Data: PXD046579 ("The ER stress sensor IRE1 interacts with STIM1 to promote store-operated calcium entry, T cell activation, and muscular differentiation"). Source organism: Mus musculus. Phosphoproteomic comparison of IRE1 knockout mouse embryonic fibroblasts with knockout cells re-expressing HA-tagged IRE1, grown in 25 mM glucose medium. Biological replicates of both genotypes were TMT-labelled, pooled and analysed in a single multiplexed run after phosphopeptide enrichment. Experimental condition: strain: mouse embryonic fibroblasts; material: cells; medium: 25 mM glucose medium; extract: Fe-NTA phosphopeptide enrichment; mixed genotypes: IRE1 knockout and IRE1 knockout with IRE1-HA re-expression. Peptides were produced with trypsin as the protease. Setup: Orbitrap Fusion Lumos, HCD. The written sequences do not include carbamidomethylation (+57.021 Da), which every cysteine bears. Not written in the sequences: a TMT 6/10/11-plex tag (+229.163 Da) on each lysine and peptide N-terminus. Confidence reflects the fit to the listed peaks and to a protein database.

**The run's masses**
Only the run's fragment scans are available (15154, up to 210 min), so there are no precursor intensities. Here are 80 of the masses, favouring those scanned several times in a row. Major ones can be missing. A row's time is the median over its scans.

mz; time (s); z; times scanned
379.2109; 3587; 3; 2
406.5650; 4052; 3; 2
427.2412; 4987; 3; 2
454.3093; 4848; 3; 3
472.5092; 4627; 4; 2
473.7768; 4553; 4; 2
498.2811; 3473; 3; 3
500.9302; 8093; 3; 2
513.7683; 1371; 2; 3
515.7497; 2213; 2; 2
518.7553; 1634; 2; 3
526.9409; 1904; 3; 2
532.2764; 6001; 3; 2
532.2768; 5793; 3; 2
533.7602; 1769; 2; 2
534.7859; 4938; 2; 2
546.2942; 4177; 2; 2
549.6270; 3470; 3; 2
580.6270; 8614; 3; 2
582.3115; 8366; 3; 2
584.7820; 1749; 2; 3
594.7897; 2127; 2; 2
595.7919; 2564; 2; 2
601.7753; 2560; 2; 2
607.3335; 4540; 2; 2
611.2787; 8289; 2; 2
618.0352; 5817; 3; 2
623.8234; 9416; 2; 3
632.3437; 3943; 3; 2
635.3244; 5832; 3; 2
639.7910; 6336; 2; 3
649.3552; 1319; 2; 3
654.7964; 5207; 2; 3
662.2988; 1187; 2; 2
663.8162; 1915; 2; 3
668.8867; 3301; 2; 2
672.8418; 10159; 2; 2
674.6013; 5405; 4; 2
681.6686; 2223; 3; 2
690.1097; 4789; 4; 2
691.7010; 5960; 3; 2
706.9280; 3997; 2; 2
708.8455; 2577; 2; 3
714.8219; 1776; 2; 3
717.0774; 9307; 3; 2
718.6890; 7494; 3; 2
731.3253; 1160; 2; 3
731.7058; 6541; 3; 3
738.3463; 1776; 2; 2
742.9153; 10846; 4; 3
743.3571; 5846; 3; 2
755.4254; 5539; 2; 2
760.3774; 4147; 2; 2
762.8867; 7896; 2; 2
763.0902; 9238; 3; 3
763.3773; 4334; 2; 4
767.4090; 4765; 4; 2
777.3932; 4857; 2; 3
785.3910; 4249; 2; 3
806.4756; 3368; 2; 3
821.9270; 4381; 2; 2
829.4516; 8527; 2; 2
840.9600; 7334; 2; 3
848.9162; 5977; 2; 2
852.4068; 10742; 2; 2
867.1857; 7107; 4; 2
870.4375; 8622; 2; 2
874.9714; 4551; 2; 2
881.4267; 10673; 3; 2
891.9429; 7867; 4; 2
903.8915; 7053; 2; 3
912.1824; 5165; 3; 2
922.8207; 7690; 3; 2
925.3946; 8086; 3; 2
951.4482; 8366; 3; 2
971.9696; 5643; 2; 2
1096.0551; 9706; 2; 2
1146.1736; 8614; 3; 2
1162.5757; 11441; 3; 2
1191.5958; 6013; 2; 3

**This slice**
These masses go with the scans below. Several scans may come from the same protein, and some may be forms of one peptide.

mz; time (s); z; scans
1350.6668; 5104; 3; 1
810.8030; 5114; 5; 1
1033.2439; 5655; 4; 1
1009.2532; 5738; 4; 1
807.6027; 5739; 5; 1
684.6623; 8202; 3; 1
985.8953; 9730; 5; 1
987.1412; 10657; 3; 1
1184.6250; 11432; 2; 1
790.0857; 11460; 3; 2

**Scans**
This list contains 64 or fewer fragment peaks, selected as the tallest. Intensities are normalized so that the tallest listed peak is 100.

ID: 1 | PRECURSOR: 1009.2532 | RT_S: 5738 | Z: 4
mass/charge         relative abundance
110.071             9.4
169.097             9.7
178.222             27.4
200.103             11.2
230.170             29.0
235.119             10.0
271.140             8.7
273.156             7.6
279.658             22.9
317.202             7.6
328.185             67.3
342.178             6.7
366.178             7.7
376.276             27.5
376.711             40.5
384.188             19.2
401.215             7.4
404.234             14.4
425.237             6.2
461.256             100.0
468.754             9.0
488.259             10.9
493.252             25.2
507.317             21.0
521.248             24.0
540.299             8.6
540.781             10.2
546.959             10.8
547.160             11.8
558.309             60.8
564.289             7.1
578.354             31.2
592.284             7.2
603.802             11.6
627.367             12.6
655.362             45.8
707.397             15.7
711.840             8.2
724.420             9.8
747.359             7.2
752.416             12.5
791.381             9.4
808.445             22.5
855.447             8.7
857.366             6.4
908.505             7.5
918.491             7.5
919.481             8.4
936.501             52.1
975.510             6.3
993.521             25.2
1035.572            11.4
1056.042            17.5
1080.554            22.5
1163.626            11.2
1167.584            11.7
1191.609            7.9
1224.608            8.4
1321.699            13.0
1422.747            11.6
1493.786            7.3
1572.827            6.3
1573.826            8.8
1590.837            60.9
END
Proposed sequence: SSGPPPPSGSSGSEAAAGAAAPASQHPATGTGAVQTEAMK, probability 0.99
Matched peaks: 376.276 [y1], 507.317 [y2], 578.354 [y3], 707.397 [y4], 808.445 [y5], 468.754 [y6^2], 1035.572 [y7], 1163.626 [y9], 1321.699 [y11], 1422.747 [y12], 1493.786 [y13], 1590.837 [y14], 1056.042 [y19^2], 317.202 [b1], 404.234 [b2], 461.256 [b3], 558.309 [b4], 655.362 [b5], 752.416 [b6], 936.501 [b8], 993.521 [b9], 1080.554 [b10], 1167.584 [b11], 1224.608 [b12], 919.481 [y6-NH3], 1572.827 [y14-H2O], 855.447 [y15-H2O^2], 540.299 [b4-H2O], 918.491 [b8-H2O], 975.510 [b9-H2O], 627.367 [a5], 724.420 [a6], 908.505 [a8], 169.097 [internal-AP], 200.103 [internal-AAG], 235.119 [internal-HP], 271.140 [internal-AAAG], 384.188 [internal-PASQ], 521.248 [internal-PASQH], 110.071 [imm(H)], 230.170 [cleaved tag], 1573.826 [y14-H2O isotope]

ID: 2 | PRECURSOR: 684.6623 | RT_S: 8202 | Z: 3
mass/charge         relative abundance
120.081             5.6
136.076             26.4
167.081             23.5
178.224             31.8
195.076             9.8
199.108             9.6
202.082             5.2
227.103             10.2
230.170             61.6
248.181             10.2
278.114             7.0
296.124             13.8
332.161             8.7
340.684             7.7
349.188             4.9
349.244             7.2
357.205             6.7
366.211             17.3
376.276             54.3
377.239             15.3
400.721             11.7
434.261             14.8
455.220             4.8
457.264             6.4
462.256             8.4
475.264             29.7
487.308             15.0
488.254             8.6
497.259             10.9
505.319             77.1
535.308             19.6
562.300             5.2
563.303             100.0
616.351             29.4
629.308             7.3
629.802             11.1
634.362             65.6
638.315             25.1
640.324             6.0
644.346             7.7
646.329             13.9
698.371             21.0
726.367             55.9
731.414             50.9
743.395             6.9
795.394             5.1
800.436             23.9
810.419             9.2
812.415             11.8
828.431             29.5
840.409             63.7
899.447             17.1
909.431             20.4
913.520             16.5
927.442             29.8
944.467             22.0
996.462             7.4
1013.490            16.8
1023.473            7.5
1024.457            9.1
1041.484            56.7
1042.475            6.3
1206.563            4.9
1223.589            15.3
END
Proposed sequence: FGEYNSNIS(ph)PEEK, probability 0.99
Matched peaks: 376.276 [y1], 505.319 [y2], 634.362 [y3], 731.414 [y4], 366.211 [y4^2], 377.239 [b1], 434.261 [b2], 563.303 [b3], 726.367 [b4], 840.409 [b5], 927.442 [b6], 1041.484 [b7], 487.308 [y2-H2O], 616.351 [y3-H2O], 357.205 [y4-H2O^2], 800.436 [y5-H3PO4], 400.721 [y5-H3PO4^2], 913.520 [y6-H3PO4], 457.264 [y6-H3PO4^2], 909.431 [b6-H2O], 1023.473 [b7-H2O], 1024.457 [b7-NH3], 1223.589 [b9-H3PO4], 349.244 [a1], 535.308 [a3], 698.371 [a4], 812.415 [a5], 899.447 [a6], 1013.490 [a7], 199.108 [internal-PE-CO], 202.082 [internal-NS], 227.103 [internal-PE], 278.114 [internal-YN], 120.081 [imm(F)], 136.076 [imm(Y)], 230.170 [cleaved tag]

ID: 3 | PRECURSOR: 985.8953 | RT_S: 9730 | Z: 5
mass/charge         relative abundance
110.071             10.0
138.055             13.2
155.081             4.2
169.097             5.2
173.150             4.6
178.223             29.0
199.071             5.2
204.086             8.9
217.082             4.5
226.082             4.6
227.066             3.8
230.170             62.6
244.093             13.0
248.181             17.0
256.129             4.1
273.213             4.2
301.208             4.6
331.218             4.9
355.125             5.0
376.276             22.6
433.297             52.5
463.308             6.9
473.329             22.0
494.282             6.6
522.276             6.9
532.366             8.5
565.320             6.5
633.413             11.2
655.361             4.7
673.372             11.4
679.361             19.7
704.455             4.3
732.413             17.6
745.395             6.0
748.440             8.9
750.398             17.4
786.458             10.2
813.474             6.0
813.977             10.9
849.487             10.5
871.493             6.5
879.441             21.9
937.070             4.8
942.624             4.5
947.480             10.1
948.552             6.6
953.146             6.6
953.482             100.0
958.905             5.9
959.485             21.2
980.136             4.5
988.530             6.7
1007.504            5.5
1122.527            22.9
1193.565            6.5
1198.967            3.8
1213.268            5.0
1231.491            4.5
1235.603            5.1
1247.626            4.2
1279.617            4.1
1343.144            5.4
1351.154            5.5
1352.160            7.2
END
Proposed sequence: TYANAEQDLAS(ph)EDDSVSGSGKESKPVENGMLVTDTVGK, probability 0.20; TYANAEQDLASEDDS(ph)VSGSGKESKPVENGMLVTDTVGK, probability 0.20; TYANAEQDLASEDDSVSGSGKES(ph)KPVENGMLVTDTVGK, probability 0.15; TYANAEQDLASEDDSVS(ph)GSGKESKPVENGMLVTDTVGK, probability 0.15
Too few site-determining ions to place the modification firmly.
Matched peaks (first sequence): 376.276 [y1], 433.297 [y2], 532.366 [y3], 633.413 [y4], 748.440 [y5], 849.487 [y6], 948.552 [y7], 331.218 [b1], 494.282 [b2], 565.320 [b3], 679.361 [b4], 750.398 [b5], 879.441 [b6], 1007.504 [b7], 1122.527 [b8], 1235.603 [b9], 673.372 [y11-H2O^2], 230.170 [cleaved tag]

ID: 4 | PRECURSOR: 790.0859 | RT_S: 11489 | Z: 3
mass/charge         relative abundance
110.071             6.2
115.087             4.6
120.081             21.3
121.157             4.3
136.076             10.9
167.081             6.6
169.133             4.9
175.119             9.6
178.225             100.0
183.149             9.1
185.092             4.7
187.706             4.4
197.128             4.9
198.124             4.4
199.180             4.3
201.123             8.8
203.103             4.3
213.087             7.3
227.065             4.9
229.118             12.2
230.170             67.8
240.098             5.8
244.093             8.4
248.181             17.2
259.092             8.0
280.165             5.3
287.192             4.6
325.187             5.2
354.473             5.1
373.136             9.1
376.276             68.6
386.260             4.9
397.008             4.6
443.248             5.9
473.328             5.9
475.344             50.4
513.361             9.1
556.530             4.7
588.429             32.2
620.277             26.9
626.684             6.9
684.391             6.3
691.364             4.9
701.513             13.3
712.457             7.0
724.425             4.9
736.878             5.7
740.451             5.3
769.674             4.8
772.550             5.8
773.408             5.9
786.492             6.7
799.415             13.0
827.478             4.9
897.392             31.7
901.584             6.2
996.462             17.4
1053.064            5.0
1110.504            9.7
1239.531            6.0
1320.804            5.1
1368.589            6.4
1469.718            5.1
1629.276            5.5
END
Proposed sequence: GSS(ph)QLDVNEEVEALIVK, probability 0.70; GS(ph)SQLDVNEEVEALIVK, probability 0.30
Too few site-determining ions to place the modification firmly.
Matched peaks (first sequence): 376.276 [y1], 475.344 [y2], 588.429 [y3], 701.513 [y4], 772.550 [y5], 287.192 [b1], 897.392 [b6], 996.462 [b7], 1110.504 [b8], 1368.589 [b10], 443.248 [b3-H3PO4], 684.391 [b5-H3PO4], 799.415 [b6-H3PO4], 373.136 [internal-NEE], 230.170 [cleaved tag]

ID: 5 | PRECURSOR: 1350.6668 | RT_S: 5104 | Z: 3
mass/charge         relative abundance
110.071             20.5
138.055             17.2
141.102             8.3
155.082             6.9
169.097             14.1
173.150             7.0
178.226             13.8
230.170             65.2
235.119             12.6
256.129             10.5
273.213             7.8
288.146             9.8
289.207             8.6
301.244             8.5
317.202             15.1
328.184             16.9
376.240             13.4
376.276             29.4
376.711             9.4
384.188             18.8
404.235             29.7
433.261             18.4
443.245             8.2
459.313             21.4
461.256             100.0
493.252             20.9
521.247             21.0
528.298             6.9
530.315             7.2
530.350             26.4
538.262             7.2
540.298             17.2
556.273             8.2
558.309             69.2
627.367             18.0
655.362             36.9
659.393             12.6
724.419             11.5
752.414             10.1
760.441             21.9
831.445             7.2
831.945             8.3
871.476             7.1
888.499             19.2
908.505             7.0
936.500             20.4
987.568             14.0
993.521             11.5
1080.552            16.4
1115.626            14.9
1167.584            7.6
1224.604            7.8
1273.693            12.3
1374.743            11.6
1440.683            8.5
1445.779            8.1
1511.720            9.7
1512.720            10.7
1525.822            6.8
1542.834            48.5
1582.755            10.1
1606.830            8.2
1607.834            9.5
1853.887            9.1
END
Relative to scan 1, the neutral mass is about 15.99 Da heavier. Shared peaks include scan 1's b5, b6, b8, b9, b10, b11, b12 and y1. Shifted by that mass: scan 1's y14 to 1606.830.
Proposed sequence: SSGPPPPSGSSGSEAAAGAAAPASQHPATGTGAVQTEAM(ox)K, probability 0.90
Matched peaks: 376.276 [y1], 1606.830 [y14], 317.202 [b1], 404.235 [b2], 461.256 [b3], 558.309 [b4], 655.362 [b5], 752.414 [b6], 936.500 [b8], 993.521 [b9], 1080.552 [b10], 1167.584 [b11], 1224.604 [b12], 1440.683 [b14], 1511.720 [b15], 1582.755 [b16], 459.313 [y2-CH4SO], 530.350 [y3-CH4SO], 659.393 [y4-CH4SO], 760.441 [y5-CH4SO], 888.499 [y6-CH4SO], 987.568 [y7-CH4SO], 1115.626 [y9-CH4SO], 1273.693 [y11-CH4SO], 1374.743 [y12-CH4SO], 1445.779 [y13-CH4SO], 1542.834 [y14-CH4SO], 443.245 [b3-H2O], 540.298 [b4-H2O], 289.207 [a1], 376.240 [a2], 433.261 [a3], 530.315 [a4], 627.367 [a5], 724.419 [a6], 908.505 [a8], 141.102 [internal-AP-CO], 155.082 [internal-GP], 169.097 [internal-AP], 235.119 [internal-HP], 256.129 [internal-PAS], 384.188 [internal-PASQ], 521.247 [internal-PASQH], 110.071 [imm(H)], 230.170 [cleaved tag], 1512.720 [b15 isotope], 1607.834 [y14 isotope]

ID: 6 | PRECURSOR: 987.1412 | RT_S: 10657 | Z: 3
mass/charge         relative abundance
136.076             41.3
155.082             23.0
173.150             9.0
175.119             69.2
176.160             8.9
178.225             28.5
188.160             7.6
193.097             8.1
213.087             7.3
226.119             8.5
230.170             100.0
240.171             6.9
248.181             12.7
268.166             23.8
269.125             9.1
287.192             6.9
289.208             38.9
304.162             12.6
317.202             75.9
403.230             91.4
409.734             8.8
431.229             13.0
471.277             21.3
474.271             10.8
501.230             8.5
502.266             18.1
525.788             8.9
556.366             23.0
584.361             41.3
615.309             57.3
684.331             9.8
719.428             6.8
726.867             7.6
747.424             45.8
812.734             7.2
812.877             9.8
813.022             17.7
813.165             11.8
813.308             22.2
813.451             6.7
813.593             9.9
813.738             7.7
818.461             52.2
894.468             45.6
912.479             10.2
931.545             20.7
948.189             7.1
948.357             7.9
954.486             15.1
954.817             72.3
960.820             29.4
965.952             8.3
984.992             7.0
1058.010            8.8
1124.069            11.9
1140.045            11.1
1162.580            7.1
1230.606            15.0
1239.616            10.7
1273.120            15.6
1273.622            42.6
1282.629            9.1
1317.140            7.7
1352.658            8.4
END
Proposed sequence: SPGLYAIGYEECIERPLS(ph)PDVER, probability 0.99
Matched peaks: 175.119 [y1], 304.162 [y2], 403.230 [y3], 615.309 [y5], 317.202 [b1], 471.277 [b3], 584.361 [b4], 747.424 [b5], 818.461 [b6], 931.545 [b7], 501.230 [y4-NH3], 684.331 [y6-H3PO4], 894.468 [y8-H3PO4], 525.788 [y9-H3PO4^2], 726.867 [y12-H3PO4^2], 965.952 [y16-H3PO4^2], 1058.010 [y18-H3PO4^2], 1273.120 [y22-H3PO4^2], 1124.069 [b18-H3PO4^2], 289.208 [a1], 556.366 [a4], 719.428 [a5], 954.486 [prec-H3PO4^3], 155.082 [internal-PG], 213.087 [internal-PD], 268.166 [internal-PGL], 431.229 [internal-PGLY], 502.266 [internal-PGLYA], 136.076 [imm(Y)], 230.170 [cleaved tag], 1273.622 [y22-H3PO4^2 isotope]

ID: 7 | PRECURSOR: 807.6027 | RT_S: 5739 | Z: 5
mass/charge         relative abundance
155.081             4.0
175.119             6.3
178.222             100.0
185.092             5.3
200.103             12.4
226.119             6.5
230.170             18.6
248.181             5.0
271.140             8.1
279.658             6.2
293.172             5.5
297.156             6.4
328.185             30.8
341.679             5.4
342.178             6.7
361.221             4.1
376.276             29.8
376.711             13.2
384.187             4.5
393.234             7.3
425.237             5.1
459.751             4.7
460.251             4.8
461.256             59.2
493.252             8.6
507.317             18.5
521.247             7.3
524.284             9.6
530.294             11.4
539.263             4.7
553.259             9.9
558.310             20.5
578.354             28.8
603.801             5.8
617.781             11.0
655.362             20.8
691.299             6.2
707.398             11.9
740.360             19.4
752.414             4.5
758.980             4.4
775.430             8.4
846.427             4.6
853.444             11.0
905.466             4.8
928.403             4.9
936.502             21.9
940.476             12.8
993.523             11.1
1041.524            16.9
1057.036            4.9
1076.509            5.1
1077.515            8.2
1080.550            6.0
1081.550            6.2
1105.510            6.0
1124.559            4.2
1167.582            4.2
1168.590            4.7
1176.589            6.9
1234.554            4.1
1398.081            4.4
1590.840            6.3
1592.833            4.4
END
The same neutral mass as scan 1, at another charge and at about the same time. Recurring here: that scan's b9, b10, b11, y1, y2, y3, y4 and y14.
Proposed sequence: SSGPPPPSGSSGSEAAAGAAAPASQHPATGTGAVQTEAMK, probability 0.90
Matched peaks: 376.276 [y1], 507.317 [y2], 578.354 [y3], 707.398 [y4], 1590.840 [y14], 461.256 [b3], 558.310 [b4], 655.362 [b5], 752.414 [b6], 936.502 [b8], 993.523 [b9], 1080.550 [b10], 1167.582 [b11], 459.751 [y6-H2O^2], 200.103 [internal-AAG], 271.140 [internal-AAAG], 384.187 [internal-PASQ], 521.247 [internal-PASQH], 230.170 [cleaved tag], 460.251 [y6-H2O^2 isotope], 1081.550 [b10 isotope], 1168.590 [b11 isotope]

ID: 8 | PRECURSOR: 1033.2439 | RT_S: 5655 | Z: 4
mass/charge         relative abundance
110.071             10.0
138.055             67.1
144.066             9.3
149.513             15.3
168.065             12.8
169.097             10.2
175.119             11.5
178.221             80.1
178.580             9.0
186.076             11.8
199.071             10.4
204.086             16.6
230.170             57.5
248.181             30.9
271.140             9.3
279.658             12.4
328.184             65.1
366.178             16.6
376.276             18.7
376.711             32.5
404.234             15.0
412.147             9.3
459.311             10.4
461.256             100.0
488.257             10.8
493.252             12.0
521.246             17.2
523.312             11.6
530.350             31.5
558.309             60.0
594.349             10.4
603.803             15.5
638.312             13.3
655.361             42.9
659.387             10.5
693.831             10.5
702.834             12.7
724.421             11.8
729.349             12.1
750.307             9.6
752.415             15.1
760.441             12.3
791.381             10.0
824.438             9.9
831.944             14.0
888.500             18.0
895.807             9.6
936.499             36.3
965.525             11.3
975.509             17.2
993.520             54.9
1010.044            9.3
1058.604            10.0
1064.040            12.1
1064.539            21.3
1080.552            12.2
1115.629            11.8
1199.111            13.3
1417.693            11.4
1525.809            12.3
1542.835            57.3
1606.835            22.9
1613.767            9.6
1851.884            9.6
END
Compared with scan 5, the neutral mass is about 79.97 Da heavier. Recurring here: scan 5's b4, b5, b6, b8, b9, b10, y1 and y14.
Proposed sequence: SSGPPPPSGSS(ph)GSEAAAGAAAPASQHPATGTGAVQTEAM(ox)K, probability 0.75; SSGPPPPSGSSGS(ph)EAAAGAAAPASQHPATGTGAVQTEAM(ox)K, probability 0.15
Too few site-determining ions to place the modification firmly.
Matched peaks (first sequence): 376.276 [y1], 523.312 [y2], 594.349 [y3], 824.438 [y5], 1606.835 [y14], 1064.040 [y19^2], 1199.111 [y23^2], 404.234 [b2], 461.256 [b3], 558.309 [b4], 655.361 [b5], 752.415 [b6], 936.499 [b8], 993.520 [b9], 1080.552 [b10], 459.311 [y2-CH4SO], 530.350 [y3-CH4SO], 760.441 [y5-CH4SO], 888.500 [y6-CH4SO], 1058.604 [y8-CH4SO], 1115.629 [y9-CH4SO], 1542.835 [y14-CH4SO], 975.509 [b9-H2O], 724.421 [a6], 965.525 [a9], 271.140 [internal-AAAG], 521.246 [internal-PASQH], 110.071 [imm(H)], 230.170 [cleaved tag], 1064.539 [y19^2 isotope]

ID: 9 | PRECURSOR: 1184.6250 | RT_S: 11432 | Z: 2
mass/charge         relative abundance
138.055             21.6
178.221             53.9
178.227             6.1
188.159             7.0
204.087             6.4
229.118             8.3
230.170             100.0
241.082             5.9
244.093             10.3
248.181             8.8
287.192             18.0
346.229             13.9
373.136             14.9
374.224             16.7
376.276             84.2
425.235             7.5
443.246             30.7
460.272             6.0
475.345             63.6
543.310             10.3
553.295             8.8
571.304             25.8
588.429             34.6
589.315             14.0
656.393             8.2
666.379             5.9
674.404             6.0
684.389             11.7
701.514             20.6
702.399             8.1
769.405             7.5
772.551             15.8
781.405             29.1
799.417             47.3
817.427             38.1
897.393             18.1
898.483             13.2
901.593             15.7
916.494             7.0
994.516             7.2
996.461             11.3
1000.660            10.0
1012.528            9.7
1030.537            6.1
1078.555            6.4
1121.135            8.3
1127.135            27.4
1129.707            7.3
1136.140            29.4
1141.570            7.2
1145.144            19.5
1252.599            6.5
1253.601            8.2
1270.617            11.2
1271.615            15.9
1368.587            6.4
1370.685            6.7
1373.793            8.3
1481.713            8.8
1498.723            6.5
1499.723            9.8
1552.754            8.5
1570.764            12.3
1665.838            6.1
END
Proposed sequence: GSS(ph)QLDVNEEVEALIVK, probability 0.98
Matched peaks: 376.276 [y1], 475.345 [y2], 588.429 [y3], 701.514 [y4], 772.551 [y5], 901.593 [y6], 1000.660 [y7], 1129.707 [y8], 287.192 [b1], 374.224 [b2], 897.393 [b6], 996.461 [b7], 1368.587 [b10], 443.246 [b3-H3PO4], 571.304 [b4-H3PO4], 684.389 [b5-H3PO4], 799.417 [b6-H3PO4], 898.483 [b7-H3PO4], 1012.528 [b8-H3PO4], 1141.570 [b9-H3PO4], 1270.617 [b10-H3PO4], 1498.723 [b12-H3PO4], 346.229 [a2], 229.118 [internal-LD], 244.093 [internal-NE], 373.136 [internal-NEE], 230.170 [cleaved tag], 1271.615 [b10-H3PO4 isotope], 1499.723 [b12-H3PO4 isotope]

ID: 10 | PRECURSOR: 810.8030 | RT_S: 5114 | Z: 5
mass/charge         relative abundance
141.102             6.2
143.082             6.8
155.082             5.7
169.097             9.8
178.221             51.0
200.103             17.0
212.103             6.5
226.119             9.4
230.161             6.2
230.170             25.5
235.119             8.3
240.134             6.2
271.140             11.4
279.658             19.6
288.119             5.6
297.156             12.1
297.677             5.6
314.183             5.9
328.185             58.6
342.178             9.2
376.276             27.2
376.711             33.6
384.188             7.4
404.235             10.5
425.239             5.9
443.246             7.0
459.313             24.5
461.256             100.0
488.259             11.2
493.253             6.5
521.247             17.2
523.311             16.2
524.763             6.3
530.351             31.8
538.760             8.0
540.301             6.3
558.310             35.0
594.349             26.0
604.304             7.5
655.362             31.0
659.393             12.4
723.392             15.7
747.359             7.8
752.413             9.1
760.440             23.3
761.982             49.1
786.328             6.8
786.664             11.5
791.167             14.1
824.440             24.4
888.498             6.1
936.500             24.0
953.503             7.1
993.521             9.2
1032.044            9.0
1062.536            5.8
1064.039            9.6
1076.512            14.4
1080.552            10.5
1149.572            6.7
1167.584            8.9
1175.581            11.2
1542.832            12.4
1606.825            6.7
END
Same neutral mass as scan 5, at another charge and at about the same time. Shared peaks include scan 5's b5, b6, b8, b9, b10, b11, y1 and y14.
Proposed sequence: SSGPPPPSGSSGSEAAAGAAAPASQHPATGTGAVQTEAM(ox)K, probability 0.90
Matched peaks: 376.276 [y1], 523.311 [y2], 594.349 [y3], 297.677 [y3^2], 723.392 [y4], 824.440 [y5], 1606.825 [y14], 1064.039 [y19^2], 404.235 [b2], 461.256 [b3], 558.310 [b4], 655.362 [b5], 752.413 [b6], 936.500 [b8], 993.521 [b9], 1080.552 [b10], 1167.584 [b11], 459.313 [y2-CH4SO], 530.351 [y3-CH4SO], 659.393 [y4-CH4SO], 760.440 [y5-CH4SO], 888.498 [y6-CH4SO], 1542.832 [y14-CH4SO], 1032.044 [y19-CH4SO^2], 443.246 [b3-H2O], 540.301 [b4-H2O], 1062.536 [b10-H2O], 1149.572 [b11-H2O], 200.103 [internal-AAG], 240.134 [internal-AAP], 271.140 [internal-AAAG], 288.119 [internal-SEA], 384.188 [internal-PASQ], 521.247 [internal-PASQH], 230.170 [cleaved tag]

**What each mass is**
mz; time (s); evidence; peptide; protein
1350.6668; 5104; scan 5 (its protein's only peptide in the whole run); SSGPPPPSGSSGSEAAAGAAAPASQHPATGTGAVQTEAM(ox)K; Caprin1 (rests on one peptide)
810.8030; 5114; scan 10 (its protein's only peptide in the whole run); SSGPPPPSGSSGSEAAAGAAAPASQHPATGTGAVQTEAM(ox)K; Caprin1 (rests on one peptide)
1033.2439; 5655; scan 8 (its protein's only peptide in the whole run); SSGPPPPSGSS(ph)GSEAAAGAAAPASQHPATGTGAVQTEAM(ox)K (site uncertain); Caprin1 (rests on one peptide)
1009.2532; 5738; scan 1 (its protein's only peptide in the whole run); SSGPPPPSGSSGSEAAAGAAAPASQHPATGTGAVQTEAMK; Caprin1 (rests on one peptide)
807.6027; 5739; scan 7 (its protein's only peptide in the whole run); SSGPPPPSGSSGSEAAAGAAAPASQHPATGTGAVQTEAMK; Caprin1 (rests on one peptide)
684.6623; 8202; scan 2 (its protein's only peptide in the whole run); FGEYNSNIS(ph)PEEK; Nop14 (rests on one peptide)
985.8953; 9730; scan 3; TYANAEQDLAS(ph)EDDSVSGSGKESKPVENGMLVTDTVGK (only a guess); Abcc1, if the peptide is right
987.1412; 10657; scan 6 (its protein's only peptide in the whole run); SPGLYAIGYEECIERPLS(ph)PDVER; Msantd2 (rests on one peptide)
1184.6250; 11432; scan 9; GSS(ph)QLDVNEEVEALIVK; Abcc1
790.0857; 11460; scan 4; GSS(ph)QLDVNEEVEALIVK (site uncertain); Abcc1